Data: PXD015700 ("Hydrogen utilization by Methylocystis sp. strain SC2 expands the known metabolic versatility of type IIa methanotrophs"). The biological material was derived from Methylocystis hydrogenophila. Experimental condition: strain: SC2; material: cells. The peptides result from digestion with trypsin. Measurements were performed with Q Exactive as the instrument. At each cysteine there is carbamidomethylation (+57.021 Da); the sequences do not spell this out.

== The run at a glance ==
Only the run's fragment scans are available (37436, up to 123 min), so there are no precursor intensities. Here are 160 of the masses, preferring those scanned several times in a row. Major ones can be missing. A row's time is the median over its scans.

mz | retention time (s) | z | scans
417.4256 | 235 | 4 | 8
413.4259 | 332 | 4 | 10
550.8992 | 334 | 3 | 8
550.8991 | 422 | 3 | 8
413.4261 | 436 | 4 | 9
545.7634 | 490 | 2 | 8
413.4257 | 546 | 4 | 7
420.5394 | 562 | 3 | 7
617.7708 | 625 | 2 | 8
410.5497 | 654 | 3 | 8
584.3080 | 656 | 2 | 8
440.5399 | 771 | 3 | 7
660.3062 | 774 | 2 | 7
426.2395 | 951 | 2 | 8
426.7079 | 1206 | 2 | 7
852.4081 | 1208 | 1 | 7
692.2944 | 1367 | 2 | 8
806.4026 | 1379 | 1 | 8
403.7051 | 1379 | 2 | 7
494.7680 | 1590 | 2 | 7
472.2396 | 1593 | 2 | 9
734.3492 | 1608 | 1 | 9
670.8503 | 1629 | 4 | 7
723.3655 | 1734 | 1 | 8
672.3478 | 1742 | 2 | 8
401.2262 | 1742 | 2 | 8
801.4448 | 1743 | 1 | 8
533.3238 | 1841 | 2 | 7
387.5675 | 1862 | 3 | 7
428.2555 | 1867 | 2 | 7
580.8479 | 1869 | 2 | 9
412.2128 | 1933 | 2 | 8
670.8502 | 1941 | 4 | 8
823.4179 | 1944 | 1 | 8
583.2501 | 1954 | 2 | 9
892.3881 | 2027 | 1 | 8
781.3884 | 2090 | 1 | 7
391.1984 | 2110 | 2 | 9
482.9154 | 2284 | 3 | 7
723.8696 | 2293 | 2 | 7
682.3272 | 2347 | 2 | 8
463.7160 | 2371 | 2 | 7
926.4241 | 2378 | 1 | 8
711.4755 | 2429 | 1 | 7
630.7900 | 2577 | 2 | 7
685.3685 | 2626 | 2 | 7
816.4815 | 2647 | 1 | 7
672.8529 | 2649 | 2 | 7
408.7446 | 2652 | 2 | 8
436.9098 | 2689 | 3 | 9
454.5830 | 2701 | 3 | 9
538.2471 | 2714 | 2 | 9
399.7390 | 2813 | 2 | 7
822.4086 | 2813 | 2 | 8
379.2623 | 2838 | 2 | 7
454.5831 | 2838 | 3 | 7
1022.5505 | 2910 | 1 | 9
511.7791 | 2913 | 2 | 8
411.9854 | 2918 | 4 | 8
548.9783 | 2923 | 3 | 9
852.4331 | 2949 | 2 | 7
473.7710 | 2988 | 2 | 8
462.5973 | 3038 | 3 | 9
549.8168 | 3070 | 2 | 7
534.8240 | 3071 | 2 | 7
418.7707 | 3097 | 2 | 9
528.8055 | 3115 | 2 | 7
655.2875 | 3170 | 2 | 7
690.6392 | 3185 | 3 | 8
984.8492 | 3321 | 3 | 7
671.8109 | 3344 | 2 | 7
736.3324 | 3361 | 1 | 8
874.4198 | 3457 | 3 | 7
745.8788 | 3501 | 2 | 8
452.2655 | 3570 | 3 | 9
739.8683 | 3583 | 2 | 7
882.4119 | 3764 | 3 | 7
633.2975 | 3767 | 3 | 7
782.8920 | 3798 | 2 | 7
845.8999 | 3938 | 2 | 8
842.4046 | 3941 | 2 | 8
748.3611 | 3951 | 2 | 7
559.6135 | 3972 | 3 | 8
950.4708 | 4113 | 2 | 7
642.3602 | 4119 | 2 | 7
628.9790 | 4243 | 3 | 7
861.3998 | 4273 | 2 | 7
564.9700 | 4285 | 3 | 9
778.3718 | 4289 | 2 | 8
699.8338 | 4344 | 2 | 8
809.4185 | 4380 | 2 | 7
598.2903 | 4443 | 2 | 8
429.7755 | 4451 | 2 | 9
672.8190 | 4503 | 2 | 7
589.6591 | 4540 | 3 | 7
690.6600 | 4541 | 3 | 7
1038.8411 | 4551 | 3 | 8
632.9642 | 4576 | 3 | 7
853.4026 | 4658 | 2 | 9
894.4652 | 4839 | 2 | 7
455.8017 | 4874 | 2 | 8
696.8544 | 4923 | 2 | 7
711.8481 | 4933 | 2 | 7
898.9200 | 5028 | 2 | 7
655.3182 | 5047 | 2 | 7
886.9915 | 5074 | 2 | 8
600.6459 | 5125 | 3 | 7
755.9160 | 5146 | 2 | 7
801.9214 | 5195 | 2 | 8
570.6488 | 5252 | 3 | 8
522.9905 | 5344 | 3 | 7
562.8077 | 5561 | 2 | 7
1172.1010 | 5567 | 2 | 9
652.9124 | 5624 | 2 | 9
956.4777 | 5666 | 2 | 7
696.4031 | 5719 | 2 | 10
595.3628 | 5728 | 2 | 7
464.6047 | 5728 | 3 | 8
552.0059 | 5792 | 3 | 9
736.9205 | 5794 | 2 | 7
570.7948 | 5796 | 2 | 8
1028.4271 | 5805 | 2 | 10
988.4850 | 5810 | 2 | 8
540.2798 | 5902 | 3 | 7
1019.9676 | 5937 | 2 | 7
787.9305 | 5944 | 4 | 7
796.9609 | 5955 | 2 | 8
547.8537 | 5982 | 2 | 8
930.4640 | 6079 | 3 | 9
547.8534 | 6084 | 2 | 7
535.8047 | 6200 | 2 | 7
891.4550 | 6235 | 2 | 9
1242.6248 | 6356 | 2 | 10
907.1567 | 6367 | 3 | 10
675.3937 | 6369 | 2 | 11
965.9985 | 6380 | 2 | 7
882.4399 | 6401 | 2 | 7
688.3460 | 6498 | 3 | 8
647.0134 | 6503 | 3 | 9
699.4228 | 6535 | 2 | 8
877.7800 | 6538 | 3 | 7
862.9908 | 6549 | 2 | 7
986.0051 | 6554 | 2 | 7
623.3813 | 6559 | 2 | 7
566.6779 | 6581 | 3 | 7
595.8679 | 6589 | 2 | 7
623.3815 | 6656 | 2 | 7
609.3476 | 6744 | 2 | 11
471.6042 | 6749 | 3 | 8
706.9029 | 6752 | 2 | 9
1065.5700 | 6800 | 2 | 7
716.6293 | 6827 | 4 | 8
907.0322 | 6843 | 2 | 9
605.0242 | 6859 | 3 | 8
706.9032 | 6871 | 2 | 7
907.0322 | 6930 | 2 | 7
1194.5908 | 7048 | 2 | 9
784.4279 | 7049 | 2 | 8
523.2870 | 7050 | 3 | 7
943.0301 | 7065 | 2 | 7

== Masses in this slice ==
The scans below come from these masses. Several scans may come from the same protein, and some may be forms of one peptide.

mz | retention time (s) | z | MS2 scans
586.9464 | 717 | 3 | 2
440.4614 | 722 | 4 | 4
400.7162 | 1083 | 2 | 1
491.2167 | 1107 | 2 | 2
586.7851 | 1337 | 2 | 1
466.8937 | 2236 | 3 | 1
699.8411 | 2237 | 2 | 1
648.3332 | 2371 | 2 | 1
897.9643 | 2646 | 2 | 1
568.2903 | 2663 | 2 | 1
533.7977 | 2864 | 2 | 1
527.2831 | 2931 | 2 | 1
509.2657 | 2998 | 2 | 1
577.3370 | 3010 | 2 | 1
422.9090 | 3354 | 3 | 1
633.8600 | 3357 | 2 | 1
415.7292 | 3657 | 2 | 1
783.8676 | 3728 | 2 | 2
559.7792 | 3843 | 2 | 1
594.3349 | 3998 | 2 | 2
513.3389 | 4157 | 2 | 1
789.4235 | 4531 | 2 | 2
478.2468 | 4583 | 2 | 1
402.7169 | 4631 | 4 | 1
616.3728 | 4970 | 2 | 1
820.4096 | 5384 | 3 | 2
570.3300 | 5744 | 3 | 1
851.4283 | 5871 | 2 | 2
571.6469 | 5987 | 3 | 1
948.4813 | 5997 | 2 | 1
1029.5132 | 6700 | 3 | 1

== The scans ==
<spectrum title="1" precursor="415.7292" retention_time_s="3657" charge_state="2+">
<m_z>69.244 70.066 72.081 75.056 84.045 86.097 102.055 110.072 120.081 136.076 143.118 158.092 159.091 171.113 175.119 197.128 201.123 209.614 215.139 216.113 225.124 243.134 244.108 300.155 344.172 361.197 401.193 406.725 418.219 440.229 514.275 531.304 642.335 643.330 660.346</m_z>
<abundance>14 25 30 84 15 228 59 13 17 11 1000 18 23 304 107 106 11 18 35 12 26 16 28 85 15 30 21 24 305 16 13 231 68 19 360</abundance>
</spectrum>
Fragment assignments: -
Best hit: unknown

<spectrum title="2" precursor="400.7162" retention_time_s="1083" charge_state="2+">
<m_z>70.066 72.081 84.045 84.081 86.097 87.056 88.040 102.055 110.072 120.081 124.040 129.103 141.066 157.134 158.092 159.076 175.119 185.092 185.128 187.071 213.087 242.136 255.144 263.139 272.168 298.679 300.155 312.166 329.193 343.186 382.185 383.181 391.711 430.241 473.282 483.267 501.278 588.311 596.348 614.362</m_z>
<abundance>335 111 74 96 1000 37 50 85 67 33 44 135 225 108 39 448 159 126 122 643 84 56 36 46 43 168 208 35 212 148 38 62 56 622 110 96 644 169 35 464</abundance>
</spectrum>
Fragment assignments: y1 175.12; y3 329.19; y4 430.24; y5 501.28; y6 614.36; b2 187.07; b3 300.16; y1-NH3 158.09; y2-NH3 255.14; y3-NH3 312.17; y5-H2O 483.27; y5-H2O++ 242.14; y6-H2O 596.35; y6-H2O++ 298.68; a2 159.08; p-H2O++ 391.71; internal LA-CO 157.13; internal LA 185.13; Imm-P 70.07; Imm-E-H2O 84.05; Imm-L/I 86.10; Imm-E 102.06
Best hit: GELATGPR
Confidence in the match: very high, 99%
Protein: Ribonuclease E (rne, A0ABX6EJU7, Methylocystis rosea)

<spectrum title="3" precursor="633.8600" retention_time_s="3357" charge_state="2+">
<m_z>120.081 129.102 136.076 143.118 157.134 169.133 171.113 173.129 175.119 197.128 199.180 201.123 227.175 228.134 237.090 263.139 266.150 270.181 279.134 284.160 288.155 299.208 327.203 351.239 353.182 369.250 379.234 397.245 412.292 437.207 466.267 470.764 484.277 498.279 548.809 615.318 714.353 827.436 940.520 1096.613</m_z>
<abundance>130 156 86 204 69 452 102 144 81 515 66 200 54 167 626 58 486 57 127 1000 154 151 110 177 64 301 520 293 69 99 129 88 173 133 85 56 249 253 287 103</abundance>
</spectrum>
Fragment assignments: y1 175.12; y4 498.28; y6 714.35; y7 827.44; y8 940.52; y8++ 470.76; y10 1096.61; y10++ 548.81; b2 171.11; b3 228.13; b4 327.20; a2 143.12; a4 299.21; internal IGV 270.18
Best hit: GIGVLITDHSVR
Confidence in the match: very high, 99%
Protein: Lipopolysaccharide export system ATP-binding protein LptB (lptB, A0A3G8M760, Methylocystis rosea)

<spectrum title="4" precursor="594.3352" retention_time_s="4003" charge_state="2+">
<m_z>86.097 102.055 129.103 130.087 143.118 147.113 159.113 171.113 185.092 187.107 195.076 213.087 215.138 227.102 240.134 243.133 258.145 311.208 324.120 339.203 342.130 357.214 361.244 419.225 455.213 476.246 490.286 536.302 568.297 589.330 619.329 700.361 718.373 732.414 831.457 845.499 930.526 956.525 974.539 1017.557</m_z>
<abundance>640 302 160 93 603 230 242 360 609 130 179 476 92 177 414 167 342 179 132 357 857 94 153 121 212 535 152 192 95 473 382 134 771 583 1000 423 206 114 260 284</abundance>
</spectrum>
Fragment assignments: y1 147.11; y5 419.23; y6 476.25; y7 589.33; y8 718.37; y9 831.46; y10 930.53; y11 1017.56; b2 171.11; b3 258.15; b4 357.21; y1-H2O 129.10; y1-NH3 130.09; y8-H2O 700.36; b3-H2O 240.13; b4-H2O 339.20; a2 143.12; internal SV-CO 159.11; internal SV 187.11; internal LE-CO 215.14; internal LE 243.13; Imm-L/I 86.10; Imm-E 102.06
Best hit: GLSVLEIGGGSAK
Confidence in the match: very high, 99%
Protein: Penicillin-binding protein activator (EHO51_04030, A0A3G8M4U5, Methylocystis rosea)

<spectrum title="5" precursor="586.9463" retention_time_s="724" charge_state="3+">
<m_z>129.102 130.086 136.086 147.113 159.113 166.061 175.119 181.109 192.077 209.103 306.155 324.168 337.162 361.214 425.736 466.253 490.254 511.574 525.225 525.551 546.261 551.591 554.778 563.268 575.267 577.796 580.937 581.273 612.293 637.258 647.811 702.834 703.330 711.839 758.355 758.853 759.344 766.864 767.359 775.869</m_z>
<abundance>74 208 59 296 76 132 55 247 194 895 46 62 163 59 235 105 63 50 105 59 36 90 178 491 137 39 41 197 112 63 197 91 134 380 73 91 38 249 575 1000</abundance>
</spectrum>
Fragment assignments: y1 175.12; y4 466.25; y6++ 361.21; y7++ 425.74; y8++ 490.25; y9++ 554.78; y10++ 612.29; y11++ 647.81; y12++ 711.84; y13++ 775.87; y14+++ 563.27; b2 209.10; b3 337.16; y9-NH3++ 546.26; y12-H2O++ 702.83; y12-NH3++ 703.33; y13-H2O++ 766.86; y13-NH3++ 767.36; a2 181.11; p-NH3+++ 581.27
Best hit: AHQQADEEERVPHGR
Confidence in the match: very high, 99%
Protein: Ribonuclease E (rne, A0ABX6EJU7, Methylocystis rosea)

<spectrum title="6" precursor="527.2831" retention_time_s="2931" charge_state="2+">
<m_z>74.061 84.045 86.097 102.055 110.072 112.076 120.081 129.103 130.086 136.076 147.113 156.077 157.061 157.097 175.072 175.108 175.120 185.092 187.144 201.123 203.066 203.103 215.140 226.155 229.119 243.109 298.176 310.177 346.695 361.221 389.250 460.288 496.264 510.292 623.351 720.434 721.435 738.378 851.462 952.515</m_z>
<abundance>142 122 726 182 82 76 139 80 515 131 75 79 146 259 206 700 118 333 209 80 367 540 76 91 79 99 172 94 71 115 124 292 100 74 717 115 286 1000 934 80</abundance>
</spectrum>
Fragment assignments: y1 175.12; y3 389.25; y4 460.29; y5 623.35; y6 738.38; y7 851.46; y8 952.52; b2 203.10; b2-H2O 185.09; b3-H2O 298.18; a1 74.06; a2 175.11; internal TL-CO 187.14; internal LD-CO 201.12; internal TL 215.14; internal LD 229.12; Imm-L/I 86.10; Imm-Y 136.08
Best hit: TTLDYATIR
Confidence in the match: very high, 99%
Protein: Efflux RND transporter periplasmic adaptor subunit (EHO51_02085, A0A3G8M2U3, Methylocystis rosea)

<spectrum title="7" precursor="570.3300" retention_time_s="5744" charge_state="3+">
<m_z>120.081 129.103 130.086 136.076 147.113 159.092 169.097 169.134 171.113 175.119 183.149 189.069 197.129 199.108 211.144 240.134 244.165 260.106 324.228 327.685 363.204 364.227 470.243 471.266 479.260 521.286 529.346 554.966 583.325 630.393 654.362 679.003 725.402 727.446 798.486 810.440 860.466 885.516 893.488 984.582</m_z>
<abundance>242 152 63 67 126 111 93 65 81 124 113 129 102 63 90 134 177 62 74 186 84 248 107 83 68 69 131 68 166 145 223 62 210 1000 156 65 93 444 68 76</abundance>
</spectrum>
Fragment assignments: y1 175.12; y5 529.35; y6 630.39; y7 727.45; y7++ 364.23; y8 798.49; y9 885.52; y10 984.58; b2 189.07; b3 260.11; b5 470.24; b6 583.33; b7 654.36; b8 725.40; b10-H2O 893.49; internal AP 169.10; internal AV 171.11; internal PI-CO 183.15; internal PT 199.11; internal PI 211.14; internal PII 324.23
Best hit: MGAPIIAAVSAPTALAVR
Confidence in the match: very high, 99%
Protein: Sulfur carrier protein FdhD (fdhD, A0ABX6EFF8, Methylocystis rosea)

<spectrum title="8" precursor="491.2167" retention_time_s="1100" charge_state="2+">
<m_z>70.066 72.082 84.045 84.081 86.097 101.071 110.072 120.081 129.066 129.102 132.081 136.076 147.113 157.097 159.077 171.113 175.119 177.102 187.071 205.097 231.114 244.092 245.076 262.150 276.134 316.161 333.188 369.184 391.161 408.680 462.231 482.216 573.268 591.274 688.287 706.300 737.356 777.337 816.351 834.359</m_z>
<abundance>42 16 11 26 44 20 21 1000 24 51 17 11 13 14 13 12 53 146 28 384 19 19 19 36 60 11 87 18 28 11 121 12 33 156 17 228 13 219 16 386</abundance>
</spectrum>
Fragment assignments: y1 175.12; y2 262.15; y3 333.19; y6 706.30; y7 777.34; y8 834.36; b2 205.10; b3 276.13; y3-NH3 316.16; y6-H2O 688.29; y8-H2O 816.35; y8-H2O++ 408.68; a2 177.10; p-H2O++ 482.22; internal GA-CO 101.07; internal GA 129.07; internal AS 159.08; internal DA 187.07; internal ED 245.08; Imm-E-H2O 84.05; Imm-F 120.08
Best hit: FGAEEDASR
Confidence in the match: very high, 98%
Protein: Ribonuclease E (rne, A0ABX6EJU7, Methylocystis rosea)

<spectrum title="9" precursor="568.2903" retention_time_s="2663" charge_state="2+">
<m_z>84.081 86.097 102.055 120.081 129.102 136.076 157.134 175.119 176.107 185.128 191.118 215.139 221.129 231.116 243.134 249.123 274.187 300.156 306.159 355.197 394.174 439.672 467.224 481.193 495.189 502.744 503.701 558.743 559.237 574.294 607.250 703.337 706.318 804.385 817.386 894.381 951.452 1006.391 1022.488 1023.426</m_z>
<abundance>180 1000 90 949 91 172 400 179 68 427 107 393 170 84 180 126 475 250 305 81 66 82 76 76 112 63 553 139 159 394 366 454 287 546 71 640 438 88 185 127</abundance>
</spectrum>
Fragment assignments: y1 175.12; y2 274.19; y5 574.29; y6 703.34; y7 804.39; y8 951.45; y9 1022.49; b2 185.13; y8-H2O++ 467.22; y9-H2O++ 502.74; a2 157.13; internal FT-CO 221.13; internal FT 249.12; Imm-L/I 86.10; Imm-E 102.06; Imm-F 120.08
Best hit: LAFTEGQDVR
Confidence in the match: very high, 99%
Protein: Efflux RND transporter periplasmic adaptor subunit (EHO51_02085, A0A3G8M2U3, Methylocystis rosea)

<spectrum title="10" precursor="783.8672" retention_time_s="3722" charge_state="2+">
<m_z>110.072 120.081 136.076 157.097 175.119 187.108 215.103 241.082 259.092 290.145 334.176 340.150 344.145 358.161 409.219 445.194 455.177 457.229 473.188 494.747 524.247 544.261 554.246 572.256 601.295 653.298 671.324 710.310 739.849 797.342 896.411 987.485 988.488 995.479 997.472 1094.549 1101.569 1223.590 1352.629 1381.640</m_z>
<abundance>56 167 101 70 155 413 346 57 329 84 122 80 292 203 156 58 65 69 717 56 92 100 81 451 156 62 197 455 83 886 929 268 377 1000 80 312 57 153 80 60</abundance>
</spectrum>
Fragment assignments: y1 175.12; y3 409.22; y4 524.25; y6 710.31; y7 797.34; y8 896.41; y9 995.48; y10 1094.55; y11 1223.59; y12 1352.63; b2 215.10; b3 344.15; b4 473.19; b5 572.26; b6 671.32; b4-H2O 455.18; b5-H2O 554.25; a2 187.11; a4 445.19; a5 544.26; internal EE-H2O 241.08; internal EE 259.09; internal VEE-H2O 340.15; internal VEE 358.16; internal VEEV 457.23; Imm-Y 136.08
Best hit: DVEEVVVSGEDAYR
Confidence in the match: very high, 99%
Protein: Ribonuclease E (rne, A0ABX6EJU7, Methylocystis rosea)

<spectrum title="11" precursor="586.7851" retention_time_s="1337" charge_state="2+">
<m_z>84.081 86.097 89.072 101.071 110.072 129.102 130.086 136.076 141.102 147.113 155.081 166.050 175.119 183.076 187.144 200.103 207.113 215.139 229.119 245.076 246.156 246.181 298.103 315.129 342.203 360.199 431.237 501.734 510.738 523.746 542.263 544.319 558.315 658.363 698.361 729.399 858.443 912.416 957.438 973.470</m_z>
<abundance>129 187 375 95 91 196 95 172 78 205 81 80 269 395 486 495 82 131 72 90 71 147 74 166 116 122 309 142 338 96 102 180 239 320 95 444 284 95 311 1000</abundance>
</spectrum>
Fragment assignments: y1 175.12; y2 246.16; y3 360.20; y4 431.24; y5 544.32; y6 658.36; y7 729.40; y8 858.44; y9 973.47; b2 200.10; b3 315.13; y10-H2O++ 542.26; b2-NH3 183.08; b3-NH3 298.10; internal DE 245.08; Imm-L/I 86.10; Imm-Q 101.07
Best hit: AQDEANLANAR
Confidence in the match: very high, 99%
Protein: Efflux RND transporter periplasmic adaptor subunit (EHO51_02085, A0A3G8M2U3, Methylocystis rosea)

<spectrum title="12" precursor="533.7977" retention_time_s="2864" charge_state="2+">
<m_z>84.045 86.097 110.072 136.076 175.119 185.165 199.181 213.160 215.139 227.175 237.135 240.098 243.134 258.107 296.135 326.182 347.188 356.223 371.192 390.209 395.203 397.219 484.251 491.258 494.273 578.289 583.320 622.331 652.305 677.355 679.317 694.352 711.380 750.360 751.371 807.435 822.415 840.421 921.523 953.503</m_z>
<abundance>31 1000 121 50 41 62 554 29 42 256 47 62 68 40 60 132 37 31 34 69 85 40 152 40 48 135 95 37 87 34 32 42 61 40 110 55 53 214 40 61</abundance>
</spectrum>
Fragment assignments: y3 326.18; y4 397.22; y5 484.25; y6 583.32; y7 711.38; y8 840.42; y9 953.50; b2 227.18; y7-NH3 694.35; y7-H2O++ 347.19; y8-H2O 822.42; a2 199.18; internal LE-CO 215.14; internal HV 237.14; internal EQ-H2O 240.10; internal LE 243.13; internal EQ 258.11; internal SAH 296.14; internal LEQ 371.19; internal VSAH 395.20; Imm-E-H2O 84.05; Imm-L/I 86.10; Imm-H 110.07
Best hit: ILEQVSAHVA
Confidence in the match: very high, 99%
Protein: Sulfur carrier protein FdhD (fdhD, A0ABX6EFF8, Methylocystis rosea)
Likely interfering peptide: VLATHGVELVSTGGTR (3+), giving y1 175.12; b2 213.16; y4 390.21; y5 491.26; y6 578.29; y7 677.36; b8 807.44

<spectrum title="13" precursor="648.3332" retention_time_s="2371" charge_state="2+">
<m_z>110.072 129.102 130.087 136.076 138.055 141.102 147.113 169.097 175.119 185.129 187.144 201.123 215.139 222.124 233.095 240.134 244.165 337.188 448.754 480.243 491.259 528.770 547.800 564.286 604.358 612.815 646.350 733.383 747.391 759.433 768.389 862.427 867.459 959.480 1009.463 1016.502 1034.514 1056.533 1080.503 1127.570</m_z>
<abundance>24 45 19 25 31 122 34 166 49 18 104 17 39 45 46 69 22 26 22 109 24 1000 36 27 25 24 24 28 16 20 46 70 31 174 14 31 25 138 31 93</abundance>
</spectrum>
Fragment assignments: y1 175.12; y5 491.26; y7 733.38; y8 862.43; y9 959.48; y9++ 480.24; y10 1056.53; y10++ 528.77; y11 1127.57; y11++ 564.29; y12++ 612.82; b2 169.10; b3 240.13; b4 337.19; b11 1034.51; b3-H2O 222.12; b11-H2O 1016.50; a2 141.10; internal IA 185.13
Best hit: APAPPEEIASASR
Confidence in the match: very high, 99%
Protein: Nif-specific regulatory protein (nifA, A0ABX6EPA0, Methylocystis rosea)

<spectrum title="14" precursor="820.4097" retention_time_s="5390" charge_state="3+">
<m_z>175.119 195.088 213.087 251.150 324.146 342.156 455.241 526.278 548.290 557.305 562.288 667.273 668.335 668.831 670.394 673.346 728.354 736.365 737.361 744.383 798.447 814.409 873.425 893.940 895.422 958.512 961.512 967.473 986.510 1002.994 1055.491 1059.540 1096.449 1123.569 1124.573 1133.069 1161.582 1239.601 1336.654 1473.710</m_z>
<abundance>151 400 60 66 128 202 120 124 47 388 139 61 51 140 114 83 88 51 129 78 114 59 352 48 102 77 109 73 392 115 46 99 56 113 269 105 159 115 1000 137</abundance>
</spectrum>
Fragment assignments: y1 175.12; y5 557.31; y6 670.39; y7 798.45; y8 961.51; y9 1124.57; y10 1239.60; y11 1336.65; y11++ 668.83; y12 1473.71; y12++ 737.36; y15++ 893.94; y16++ 967.47; y17++ 1002.99; y18++ 1059.54; y19++ 1133.07; y20++ 1161.58; b2 195.09; b3 342.16; b4 455.24; b5 526.28; b6 673.35; b7 744.38; b8 873.43; b9 986.51; b10 1123.57; b10++ 562.29; b12++ 668.34; b15++ 895.42; y12-H2O++ 728.35; b3-H2O 324.15; a9 958.51; p-H2O+++ 814.41; internal PD 213.09; internal IH 251.15; internal PDYYQ 667.27
Best hit: HGFLAFAEIHPDYYQIPVADR
Confidence in the match: very high, 99%
Protein: Ribonuclease E (rne, A0ABX6EJU7, Methylocystis rosea)

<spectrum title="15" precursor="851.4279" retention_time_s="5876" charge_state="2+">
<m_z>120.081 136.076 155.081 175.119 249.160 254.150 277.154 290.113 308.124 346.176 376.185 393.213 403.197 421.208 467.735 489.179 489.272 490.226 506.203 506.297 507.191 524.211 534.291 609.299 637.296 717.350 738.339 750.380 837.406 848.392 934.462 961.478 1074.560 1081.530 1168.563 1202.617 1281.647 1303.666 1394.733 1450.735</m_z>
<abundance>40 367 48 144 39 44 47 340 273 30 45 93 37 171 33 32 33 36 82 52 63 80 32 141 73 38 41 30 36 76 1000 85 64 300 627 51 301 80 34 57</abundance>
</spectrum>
Fragment assignments: y1 175.12; y5 609.30; y6 738.34; y7 837.41; y8 934.46; y8++ 467.74; y9 1081.53; y10 1168.56; y11 1281.65; y12 1394.73; b3 308.12; b4 421.21; b5 534.29; b3-H2O 290.11; b4-H2O 403.20; b7-H2O 750.38; a4 393.21; a5 506.30; internal YL-CO 249.16; internal YL 277.15; Imm-F 120.08; Imm-Y 136.08
Best hit: GSYLLSFPVEGYVDR
Confidence in the match: very high, 99%
Protein: Penicillin-binding protein activator (EHO51_04030, A0A3G8M4U5, Methylocystis rosea)

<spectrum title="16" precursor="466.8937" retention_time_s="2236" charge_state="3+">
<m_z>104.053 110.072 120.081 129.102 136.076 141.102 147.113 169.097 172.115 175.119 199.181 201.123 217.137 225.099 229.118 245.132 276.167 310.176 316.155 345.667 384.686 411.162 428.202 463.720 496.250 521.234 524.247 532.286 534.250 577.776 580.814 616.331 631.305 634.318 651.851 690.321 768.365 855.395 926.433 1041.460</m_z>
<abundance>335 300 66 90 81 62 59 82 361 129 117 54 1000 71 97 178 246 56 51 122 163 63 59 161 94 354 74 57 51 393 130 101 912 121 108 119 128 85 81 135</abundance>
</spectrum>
Fragment assignments: y1 175.12; y2 276.17; y4 534.25; y5++ 316.16; y7 855.40; y7++ 428.20; y8 926.43; y8++ 463.72; y9 1041.46; y9++ 521.23; y10++ 577.78; y11++ 634.32; b2 245.13; b7 768.37; b7++ 384.69; a2 217.14; internal ID-CO 201.12; internal SH 225.10; internal ID 229.12; internal DASH 411.16; Imm-M 104.05; Imm-H 110.07
Best hit: MLIDASHPEETR
Confidence in the match: very high, 99%
Protein: Ribonuclease E (rne, A0ABX6EJU7, Methylocystis rosea)

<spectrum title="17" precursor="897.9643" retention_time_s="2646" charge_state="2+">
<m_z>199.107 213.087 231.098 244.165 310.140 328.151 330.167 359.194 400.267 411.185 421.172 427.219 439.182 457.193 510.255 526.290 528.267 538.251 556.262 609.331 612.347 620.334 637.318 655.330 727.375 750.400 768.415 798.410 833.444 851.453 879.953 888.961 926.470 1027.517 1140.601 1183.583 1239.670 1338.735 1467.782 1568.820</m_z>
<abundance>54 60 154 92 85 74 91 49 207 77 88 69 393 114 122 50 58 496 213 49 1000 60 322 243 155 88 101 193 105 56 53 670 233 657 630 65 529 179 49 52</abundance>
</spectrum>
Fragment assignments: y2 244.17; y3 400.27; y5 612.35; y6 727.38; y7 798.41; y8 926.47; y9 1027.52; y10 1140.60; y11 1239.67; y11++ 620.33; y12 1338.74; y13 1467.78; y14 1568.82; y15++ 833.44; b3 328.15; b4 457.19; b5 556.26; b6 655.33; b7 768.42; b11 1183.58; b3-H2O 310.14; b4-H2O 439.18; b5-H2O 538.25; b6-H2O 637.32; b7-H2O 750.40; b8-H2O 851.45; a2 199.11; a5 528.27; p-H2O++ 888.96; internal DP 213.09; internal TE 231.10; internal TEV 330.17; internal PTEV 427.22; internal PTEVV 526.29
Best hit: EPTEVVITQADPDRPK
Confidence in the match: very high, 99%
Protein: Ribonuclease E (rne, A0ABX6EJU7, Methylocystis rosea)

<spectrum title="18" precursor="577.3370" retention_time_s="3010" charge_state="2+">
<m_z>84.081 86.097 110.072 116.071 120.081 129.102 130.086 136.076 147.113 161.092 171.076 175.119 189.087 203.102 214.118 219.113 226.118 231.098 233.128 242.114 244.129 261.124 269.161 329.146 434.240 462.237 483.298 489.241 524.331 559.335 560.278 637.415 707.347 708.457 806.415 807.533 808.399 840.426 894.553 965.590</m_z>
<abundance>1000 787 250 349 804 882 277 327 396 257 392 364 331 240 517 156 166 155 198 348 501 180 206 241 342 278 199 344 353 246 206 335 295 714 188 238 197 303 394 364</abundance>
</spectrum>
Fragment assignments: y1 175.12; y4 524.33; y5 637.42; y6 708.46; y8 894.55; y9 965.59; y9++ 483.30; b2 189.09; b2-H2O 171.08; b3-H2O 242.11; b4-H2O 329.15; a2 161.09; Imm-L/I 86.10; Imm-H 110.07
Best hit: STASVALHVLR
Confidence in the match: very high, 99%
Protein: Ribonuclease E (rne, A0ABX6EJU7, Methylocystis rosea)
Likely interfering peptide: GGTVVGDHTVVFAGAGER (3+), giving y5 489.24; y6 560.28; y7 707.35; y8 806.42

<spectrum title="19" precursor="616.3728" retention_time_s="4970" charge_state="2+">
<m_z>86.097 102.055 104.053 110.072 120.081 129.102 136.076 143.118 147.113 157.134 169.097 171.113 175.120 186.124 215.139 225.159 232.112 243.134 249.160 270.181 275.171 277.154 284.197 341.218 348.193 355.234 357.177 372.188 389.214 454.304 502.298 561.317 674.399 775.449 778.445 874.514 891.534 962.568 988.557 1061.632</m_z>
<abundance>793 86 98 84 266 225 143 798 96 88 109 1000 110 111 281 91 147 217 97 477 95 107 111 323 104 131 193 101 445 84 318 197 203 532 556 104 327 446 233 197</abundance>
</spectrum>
Fragment assignments: y1 147.11; y2 275.17; y3 389.21; y4 502.30; y6 778.45; y7 891.53; y8 962.57; y9 1061.63; b2 171.11; b3 270.18; b4 341.22; b5 454.30; y1-H2O 129.10; y3-NH3 372.19; a2 143.12; internal LY-CO 249.16; internal LY 277.15; internal VAL 284.20; internal ALY 348.19; Imm-L/I 86.10; Imm-Y 136.08
Best hit: AVVALYILNQK
Confidence in the match: very high, 99%
Protein: Ribonuclease E (rne, A0ABX6EJU7, Methylocystis rosea)

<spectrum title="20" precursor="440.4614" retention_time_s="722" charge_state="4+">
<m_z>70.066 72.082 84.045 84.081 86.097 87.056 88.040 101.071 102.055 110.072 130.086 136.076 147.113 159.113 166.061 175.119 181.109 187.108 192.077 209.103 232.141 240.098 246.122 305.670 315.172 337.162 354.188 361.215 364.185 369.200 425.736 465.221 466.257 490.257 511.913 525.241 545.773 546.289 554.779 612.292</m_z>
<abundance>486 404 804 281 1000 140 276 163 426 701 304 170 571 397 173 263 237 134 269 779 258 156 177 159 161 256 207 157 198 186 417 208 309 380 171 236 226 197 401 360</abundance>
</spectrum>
The same neutral mass as scan 5, in a different charge state and at about the same time. The peaks in common include scan 5's b3, y1, y4, y6++, y7++, y8++, y9++ and y10++.
Fragment assignments: y1 175.12; y2 232.14; y3 369.20; y4 466.26; y6++ 361.22; y7++ 425.74; y8++ 490.26; y9++ 554.78; y10++ 612.29; b2 209.10; b3 337.16; b4 465.22; y9-H2O++ 545.77; a2 181.11; Imm-P 70.07; Imm-V 72.08; Imm-E-H2O 84.05; Imm-D 88.04; Imm-Q 101.07; Imm-E 102.06; Imm-H 110.07
Best hit: AHQQADEEERVPHGR
Confidence in the match: very high, 99%
Protein: Ribonuclease E (rne, A0ABX6EJU7, Methylocystis rosea)

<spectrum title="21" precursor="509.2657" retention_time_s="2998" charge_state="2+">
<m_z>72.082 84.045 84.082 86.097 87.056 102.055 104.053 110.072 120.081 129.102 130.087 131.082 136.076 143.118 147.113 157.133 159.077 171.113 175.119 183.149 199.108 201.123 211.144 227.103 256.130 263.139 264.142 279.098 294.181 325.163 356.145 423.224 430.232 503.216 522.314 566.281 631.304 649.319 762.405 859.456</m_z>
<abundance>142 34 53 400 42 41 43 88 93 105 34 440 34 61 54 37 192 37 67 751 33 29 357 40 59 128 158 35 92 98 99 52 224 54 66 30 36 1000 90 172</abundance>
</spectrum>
Fragment assignments: y1 147.11; y2 294.18; y3 423.22; y5 649.32; y5++ 325.16; y6 762.41; y7 859.46; y7++ 430.23; b2 159.08; b3 256.13; y1-H2O 129.10; y1-NH3 130.09; y5-H2O 631.30; a2 131.08; internal PL-CO 183.15; internal PE-CO 199.11; internal PL 211.14; internal PE 227.10; internal PEE 356.15; internal PEEF 503.22; internal PLPEE 566.28; Imm-E-H2O 84.05; Imm-K-NH3 84.08; Imm-L/I 86.10; Imm-E 102.06; Imm-F 120.08
Best hit: SAPLPEEFK
Confidence in the match: very high, 99%
Protein: Ribonuclease E (rne, A0ABX6EJU7, Methylocystis rosea)

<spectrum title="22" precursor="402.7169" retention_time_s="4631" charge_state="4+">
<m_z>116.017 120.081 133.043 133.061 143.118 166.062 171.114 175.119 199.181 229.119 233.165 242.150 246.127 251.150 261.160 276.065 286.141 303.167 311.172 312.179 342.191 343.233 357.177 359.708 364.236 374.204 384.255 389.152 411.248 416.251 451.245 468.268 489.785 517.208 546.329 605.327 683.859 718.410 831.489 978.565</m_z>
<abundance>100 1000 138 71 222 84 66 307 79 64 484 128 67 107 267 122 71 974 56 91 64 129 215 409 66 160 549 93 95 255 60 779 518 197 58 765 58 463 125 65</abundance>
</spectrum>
Fragment assignments: y1 175.12; y2 312.18; y3 411.25; y4 468.27; y5 605.33; y5++ 303.17; y6 718.41; y6++ 359.71; y7 831.49; y7++ 416.25; y8 978.57; y8++ 489.79; y9++ 546.33; y11++ 683.86; b3 242.15; b4 357.18; b5 517.21; y4-NH3 451.25; internal GL-CO 143.12; internal GL 171.11; internal LD 229.12; internal LF-CO 233.17; internal IH 251.15; internal LF 261.16; internal DC 276.07; internal GLD 286.14; internal IIH 364.24; internal LDC 389.15; Imm-F 120.08; Imm-C(cam) 133.04
Best hit: AGLDCLFIIHGVHR
Confidence in the match: very high, 99%
Protein: TIGR01459 family HAD-type hydrolase (F7D13_09285, A0ABX6EHU1, Methylocystis rosea)

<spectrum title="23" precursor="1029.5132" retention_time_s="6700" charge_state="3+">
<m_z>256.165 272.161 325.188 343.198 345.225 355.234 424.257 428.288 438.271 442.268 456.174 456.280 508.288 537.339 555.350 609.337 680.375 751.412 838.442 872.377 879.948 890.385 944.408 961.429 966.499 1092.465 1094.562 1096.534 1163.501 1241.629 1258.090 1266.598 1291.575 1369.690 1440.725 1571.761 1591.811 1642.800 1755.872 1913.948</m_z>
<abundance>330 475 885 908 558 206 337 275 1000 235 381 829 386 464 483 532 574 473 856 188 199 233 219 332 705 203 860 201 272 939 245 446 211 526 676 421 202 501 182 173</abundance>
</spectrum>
Fragment assignments: y3 345.23; y4 508.29; y5 609.34; y6 680.38; y7 751.41; y8 838.44; y9 966.50; y10 1094.56; y11 1241.63; y12 1369.69; y13 1440.73; y14 1571.76; y15 1642.80; y16 1755.87; y18 1913.95; y20++ 1096.53; y23++ 1266.60; b3 272.16; b4 343.20; b5 456.28; b6 555.35; y23-NH3++ 1258.09; b4-H2O 325.19; b5-H2O 438.27; b6-H2O 537.34; a5 428.29; internal IAA 256.17; internal AALV 355.23; internal PEND 456.17
Best hit: SIAALVPENDYGTLAMAQFQQSAATYGIR
Confidence in the match: very high, 99%
Protein: Penicillin-binding protein activator (EHO51_04030, A0A3G8M4U5, Methylocystis rosea)

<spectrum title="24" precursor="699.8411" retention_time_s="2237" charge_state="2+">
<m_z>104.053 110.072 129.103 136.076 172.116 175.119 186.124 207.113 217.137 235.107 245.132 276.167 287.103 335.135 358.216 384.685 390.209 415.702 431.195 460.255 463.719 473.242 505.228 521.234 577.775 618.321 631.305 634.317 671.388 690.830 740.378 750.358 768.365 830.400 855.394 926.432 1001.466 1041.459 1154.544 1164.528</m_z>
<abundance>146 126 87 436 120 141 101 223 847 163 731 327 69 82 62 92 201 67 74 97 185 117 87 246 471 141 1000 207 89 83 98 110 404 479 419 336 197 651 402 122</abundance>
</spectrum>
The same neutral mass as scan 16, in a different charge state and at about the same time. Recurring here: scan 16's y2, y7, y8, y8++, y9, y9++, y10++ and y11++.
Fragment assignments: y1 175.12; y2 276.17; y7 855.39; y8 926.43; y8++ 463.72; y9 1041.46; y9++ 521.23; y10 1154.54; y10++ 577.78; y11++ 634.32; b2 245.13; b3 358.22; b4 473.24; b7 768.37; b7++ 384.69; b7-H2O 750.36; a2 217.14; a7 740.38; p-H2O++ 690.83; Imm-M 104.05; Imm-H 110.07
Best hit: MLIDASHPEETR
Confidence in the match: high, 90%
Protein: Ribonuclease E (rne, A0ABX6EJU7, Methylocystis rosea)

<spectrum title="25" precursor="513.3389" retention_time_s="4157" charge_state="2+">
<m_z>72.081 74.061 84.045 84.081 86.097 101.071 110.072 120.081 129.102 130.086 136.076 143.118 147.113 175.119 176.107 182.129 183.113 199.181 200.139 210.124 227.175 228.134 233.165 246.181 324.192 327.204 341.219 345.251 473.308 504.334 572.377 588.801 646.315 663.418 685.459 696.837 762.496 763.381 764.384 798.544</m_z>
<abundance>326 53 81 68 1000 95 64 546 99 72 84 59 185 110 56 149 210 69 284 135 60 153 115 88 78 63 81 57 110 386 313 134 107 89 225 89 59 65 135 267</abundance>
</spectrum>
Fragment assignments: y1 147.11; y2 246.18; y3 345.25; y4 473.31; y5 572.38; y6 685.46; y7 798.54; b2 228.13; b3 341.22; y1-H2O 129.10; y1-NH3 130.09; b2-H2O 210.12; b3-NH3 324.19; b6-H2O 663.42; a1 101.07; a2 200.14; p-H2O++ 504.33; internal LL-CO 199.18; internal LL 227.18; internal VQV 327.20; Imm-V 72.08; Imm-Q-NH3 84.05; Imm-K-NH3 84.08; Imm-L/I 86.10
Best hit: QVLLVQVVK
Confidence in the match: very high, 99%
Protein: Ribonuclease E (rne, A0ABX6EJU7, Methylocystis rosea)

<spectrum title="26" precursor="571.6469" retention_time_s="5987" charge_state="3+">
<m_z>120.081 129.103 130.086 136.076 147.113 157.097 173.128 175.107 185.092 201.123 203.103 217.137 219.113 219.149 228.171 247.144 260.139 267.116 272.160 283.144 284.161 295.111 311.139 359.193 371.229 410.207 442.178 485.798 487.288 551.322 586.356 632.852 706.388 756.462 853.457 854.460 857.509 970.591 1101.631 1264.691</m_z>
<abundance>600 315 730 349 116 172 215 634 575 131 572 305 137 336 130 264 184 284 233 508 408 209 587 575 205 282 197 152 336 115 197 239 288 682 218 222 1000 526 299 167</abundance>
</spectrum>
Fragment assignments: y1 147.11; y3 359.19; y4 487.29; y5 586.36; y7 756.46; y8 857.51; y9 970.59; y9++ 485.80; y10 1101.63; y10++ 551.32; y11 1264.69; y11++ 632.85; y12++ 706.39; b2 203.10; y1-H2O 129.10; y1-NH3 130.09; b2-H2O 185.09; b3-H2O 284.16; a2 175.11; internal TV-CO 173.13; internal TV 201.12; internal VF-CO 219.15; internal VK 228.17; internal VF 247.14; internal YM-CO 267.12; internal ITG 272.16; internal FY-CO 283.14; internal YM 295.11; internal FY 311.14; internal TGLV 371.23; internal VFY 410.21; internal FYM 442.18; Imm-F 120.08; Imm-Y 136.08
Best hit: TTVFYMITGLVKPDK
Confidence in the match: very high, 99%
Protein: Lipopolysaccharide export system ATP-binding protein LptB (lptB, A0A3G8M760, Methylocystis rosea)

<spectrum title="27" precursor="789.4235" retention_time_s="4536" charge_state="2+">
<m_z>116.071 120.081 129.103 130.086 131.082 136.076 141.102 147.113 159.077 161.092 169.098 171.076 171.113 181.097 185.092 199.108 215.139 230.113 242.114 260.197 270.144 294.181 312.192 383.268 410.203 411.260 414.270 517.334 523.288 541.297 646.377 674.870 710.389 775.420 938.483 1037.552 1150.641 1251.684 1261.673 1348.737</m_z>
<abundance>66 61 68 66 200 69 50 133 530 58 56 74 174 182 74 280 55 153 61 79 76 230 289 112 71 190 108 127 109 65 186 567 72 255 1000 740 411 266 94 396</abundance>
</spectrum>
Fragment assignments: y1 147.11; y2 260.20; y5 517.33; y6 646.38; y7 775.42; y8 938.48; y9 1037.55; y10 1150.64; y11 1251.68; y12 1348.74; y12++ 674.87; y13++ 710.39; b2 159.08; b3 230.11; b6 541.30; y1-H2O 129.10; y1-NH3 130.09; b5-H2O 410.20; b6-H2O 523.29; a2 131.08; internal AP-CO 141.10; internal AP 169.10; internal PT-CO 171.11; internal PT-H2O 181.10; internal PT 199.11; internal TL 215.14; internal APT 270.14; internal PTL-H2O 294.18; internal PTL 312.19; internal PTLV 411.26; Imm-Y 136.08
Best hit: SAAPTLVYEEGSLIK
Confidence in the match: very high, 99%
Protein: Ribonuclease E (rne, A0ABX6EJU7, Methylocystis rosea)

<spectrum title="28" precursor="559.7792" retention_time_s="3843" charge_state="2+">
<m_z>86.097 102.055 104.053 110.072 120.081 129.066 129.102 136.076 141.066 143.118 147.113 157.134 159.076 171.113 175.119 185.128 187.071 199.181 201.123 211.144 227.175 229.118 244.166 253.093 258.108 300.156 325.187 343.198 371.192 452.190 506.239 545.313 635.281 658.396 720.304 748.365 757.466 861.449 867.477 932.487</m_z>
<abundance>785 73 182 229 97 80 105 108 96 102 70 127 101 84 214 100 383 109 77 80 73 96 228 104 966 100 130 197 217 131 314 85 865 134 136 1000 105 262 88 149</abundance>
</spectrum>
Fragment assignments: y1 175.12; y4 506.24; y5 635.28; y6 748.37; y7 861.45; y8 932.49; b2 187.07; b3 258.11; b4 371.19; a2 159.08; a4 343.20; internal AL-CO 157.13; internal AL 185.13; internal LI-CO 199.18; internal LI 227.18; internal DAL 300.16; Imm-L/I 86.10; Imm-E 102.06; Imm-M 104.05
Best hit: ADALIEAMER
Confidence in the match: very high, 99%
Protein: Sulfur carrier protein FdhD (fdhD, A0ABX6EFF8, Methylocystis rosea)

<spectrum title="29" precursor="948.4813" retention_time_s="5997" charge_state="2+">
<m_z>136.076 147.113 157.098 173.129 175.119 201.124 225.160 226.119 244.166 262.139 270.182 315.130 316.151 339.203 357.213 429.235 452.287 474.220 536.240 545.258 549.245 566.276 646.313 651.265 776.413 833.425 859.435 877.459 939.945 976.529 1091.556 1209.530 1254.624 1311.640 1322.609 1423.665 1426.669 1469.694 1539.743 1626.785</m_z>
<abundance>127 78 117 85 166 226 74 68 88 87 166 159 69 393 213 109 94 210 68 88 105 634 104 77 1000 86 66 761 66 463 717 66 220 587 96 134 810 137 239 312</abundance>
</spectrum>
Fragment assignments: y1 175.12; y4 566.28; y6 776.41; y7 877.46; y8 976.53; y9 1091.56; y10 1254.62; y11 1311.64; y12 1426.67; y13 1539.74; y14 1626.79; b2 157.10; b3 270.18; b4 357.21; y4-NH3 549.25; b4-H2O 339.20; b5-H2O 452.29; internal IS-CO 173.13; internal IS 201.12; internal SLD 316.15; internal ISLD 429.24; Imm-Y 136.08
Best hit: GVISLDGYDVTPLPMYR
Confidence in the match: very high, 99%
Protein: a variant or close relative of Lipopolysaccharide export system ATP-binding protein LptB (lptB, A0A3G8M760, Methylocystis rosea)

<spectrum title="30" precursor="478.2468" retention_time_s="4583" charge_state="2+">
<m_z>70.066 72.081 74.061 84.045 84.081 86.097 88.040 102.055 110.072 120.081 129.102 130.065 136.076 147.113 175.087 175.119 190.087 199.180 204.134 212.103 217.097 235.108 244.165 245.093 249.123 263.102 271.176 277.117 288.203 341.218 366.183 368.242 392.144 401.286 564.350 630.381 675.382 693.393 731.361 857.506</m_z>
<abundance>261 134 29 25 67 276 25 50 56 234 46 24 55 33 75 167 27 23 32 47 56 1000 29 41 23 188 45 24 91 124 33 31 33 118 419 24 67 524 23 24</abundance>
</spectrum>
Fragment assignments: y1 175.12; y2 288.20; y3 401.29; y4 564.35; y5 693.39; b2 263.10; b3 392.14; y2-NH3 271.18; y5-H2O 675.38; b2-H2O 245.09; a1 88.04; a2 235.11; internal FE-CO 249.12; internal FE 277.12; Imm-E-H2O 84.05; Imm-L/I 86.10; Imm-E 102.06; Imm-F 120.08; Imm-Y 136.08
Best hit: DFEYLLR
Confidence in the match: very high, 99%
Protein: Ribonuclease E (rne, A0ABX6EJU7, Methylocystis rosea)

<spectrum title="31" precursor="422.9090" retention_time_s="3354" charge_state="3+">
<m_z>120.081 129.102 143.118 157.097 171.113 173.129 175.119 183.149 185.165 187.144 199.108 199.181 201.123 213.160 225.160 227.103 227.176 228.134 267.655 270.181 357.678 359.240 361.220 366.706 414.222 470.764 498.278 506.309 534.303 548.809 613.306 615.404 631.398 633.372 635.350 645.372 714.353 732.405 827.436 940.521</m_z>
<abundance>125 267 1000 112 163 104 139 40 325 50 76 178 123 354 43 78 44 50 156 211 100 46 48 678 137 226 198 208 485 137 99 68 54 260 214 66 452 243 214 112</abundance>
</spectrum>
Same neutral mass as scan 3, at another charge and at about the same time. Shared peaks include scan 3's b3, y1, y4, y6, y7, y8, y8++ and y10++.
Fragment assignments: y1 175.12; y3 361.22; y4 498.28; y5 613.31; y6 714.35; y6++ 357.68; y7 827.44; y7++ 414.22; y8 940.52; y8++ 470.76; y10++ 548.81; b2 171.11; b3 228.13; a2 143.12; internal GV-CO 129.10; internal GV 157.10; internal VL-CO 185.17; internal LI-CO 199.18; internal VL 213.16; internal LI 227.18; internal IGV 270.18
Best hit: GIGVLITDHSVR
Confidence in the match: very high, 99%
Protein: Lipopolysaccharide export system ATP-binding protein LptB (lptB, A0A3G8M760, Methylocystis rosea)

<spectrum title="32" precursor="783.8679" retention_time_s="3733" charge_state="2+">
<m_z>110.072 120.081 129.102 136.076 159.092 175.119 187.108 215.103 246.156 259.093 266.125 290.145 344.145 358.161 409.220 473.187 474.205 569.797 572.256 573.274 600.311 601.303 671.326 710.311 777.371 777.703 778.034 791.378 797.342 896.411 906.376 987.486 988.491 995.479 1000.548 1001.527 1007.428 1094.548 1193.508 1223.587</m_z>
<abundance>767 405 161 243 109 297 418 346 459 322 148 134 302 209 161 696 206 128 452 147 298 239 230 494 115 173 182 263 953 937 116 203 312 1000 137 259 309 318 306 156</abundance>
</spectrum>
The same precursor as scan 10 and at about the same time. The peaks in common include scan 10's y1, y3, y6, y7, y8, y9, y10 and y11.
Fragment assignments: y1 175.12; y3 409.22; y6 710.31; y7 797.34; y8 896.41; y9 995.48; y10 1094.55; y11 1223.59; b2 215.10; b3 344.15; b4 473.19; b5 572.26; b6 671.33; a2 187.11; internal EE 259.09; internal VEE 358.16; Imm-Y 136.08
Best hit: DVEEVVVSGEDAYR
Confidence in the match: very high, 99%
Protein: Ribonuclease E (rne, A0ABX6EJU7, Methylocystis rosea)

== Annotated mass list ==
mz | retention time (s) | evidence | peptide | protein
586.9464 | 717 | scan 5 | AHQQADEEERVPHGR | rne
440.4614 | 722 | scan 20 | AHQQADEEERVPHGR | rne
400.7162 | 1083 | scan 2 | GELATGPR | rne
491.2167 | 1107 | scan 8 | FGAEEDASR | rne
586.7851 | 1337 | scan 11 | AQDEANLANAR | Efflux RND transporter periplasmic adaptor subunit (A0A3G8M2U3)
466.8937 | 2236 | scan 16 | MLIDASHPEETR | rne
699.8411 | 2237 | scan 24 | MLIDASHPEETR | rne
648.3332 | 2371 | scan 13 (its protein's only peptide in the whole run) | APAPPEEIASASR | nifA (rests on one peptide)
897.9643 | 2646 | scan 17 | EPTEVVITQADPDRPK | rne
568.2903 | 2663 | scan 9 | LAFTEGQDVR | Efflux RND transporter periplasmic adaptor subunit (A0A3G8M2U3)
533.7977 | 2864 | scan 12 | ILEQVSAHVA | fdhD
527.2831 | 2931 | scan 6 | TTLDYATIR | Efflux RND transporter periplasmic adaptor subunit (A0A3G8M2U3)
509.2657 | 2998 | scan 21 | SAPLPEEFK | rne
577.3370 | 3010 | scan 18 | STASVALHVLR | rne
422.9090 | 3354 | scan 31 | GIGVLITDHSVR | lptB
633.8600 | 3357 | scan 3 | GIGVLITDHSVR | lptB
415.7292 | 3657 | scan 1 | unknown | -
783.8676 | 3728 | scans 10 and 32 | DVEEVVVSGEDAYR | rne
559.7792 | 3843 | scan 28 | ADALIEAMER | fdhD
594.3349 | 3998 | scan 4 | GLSVLEIGGGSAK | Penicillin-binding protein activator (A0A3G8M4U5)
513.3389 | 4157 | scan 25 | QVLLVQVVK | rne
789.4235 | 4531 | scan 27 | SAAPTLVYEEGSLIK | rne
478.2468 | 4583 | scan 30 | DFEYLLR | rne
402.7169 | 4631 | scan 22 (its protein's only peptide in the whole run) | AGLDCLFIIHGVHR | TIGR01459 family HAD-type hydrolase (A0ABX6EHU1) (rests on one peptide)
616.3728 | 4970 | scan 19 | AVVALYILNQK | rne
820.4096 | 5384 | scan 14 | HGFLAFAEIHPDYYQIPVADR | rne
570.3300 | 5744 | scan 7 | MGAPIIAAVSAPTALAVR | fdhD
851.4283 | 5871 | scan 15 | GSYLLSFPVEGYVDR | Penicillin-binding protein activator (A0A3G8M4U5)
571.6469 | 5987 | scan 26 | TTVFYMITGLVKPDK | lptB
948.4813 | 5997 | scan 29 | GVISLDGYDVTPLPMYR | a variant or close relative of lptB
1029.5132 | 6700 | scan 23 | SIAALVPENDYGTLAMAQFQQSAATYGIR | Penicillin-binding protein activator (A0A3G8M4U5)

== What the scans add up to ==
- Scans 2, 5, 8, 10, 14, 16, 17, 18, 19, 20, 21, 24, 25, 27, 30 and 32: 13 peptides of Ribonuclease E (rne, A0ABX6EJU7, Methylocystis rosea). These scans cover residues 5-16, 66-86, 96-110, 343-351, 429-435, 447-461, 471-484, 660-670, 690-700, 734-741, 796-804, 880-888 and 972-987 of its 1001 residues.
- Scans 3, 26, 29 and 31: 3 peptides of Lipopolysaccharide export system ATP-binding protein LptB (lptB, A0A3G8M760, Methylocystis rosea) or of its close relatives.
- Scans 4, 15 and 23: 3 peptides of Penicillin-binding protein activator (EHO51_04030, A0A3G8M4U5, Methylocystis rosea). These scans cover residues 172-186, 198-226 and 383-395 of its 409 residues.
- Scans 6, 9 and 11: 3 peptides of Efflux RND transporter periplasmic adaptor subunit (EHO51_02085, A0A3G8M2U3, Methylocystis rosea). These scans cover residues 95-104, 129-139 and 185-193 of its 419 residues.
- Scans 7, 12 and 28: 3 peptides of Sulfur carrier protein FdhD (fdhD, A0ABX6EFF8, Methylocystis rosea). These scans cover residues 138-147, 222-239 and 266-275 of its 275 residues.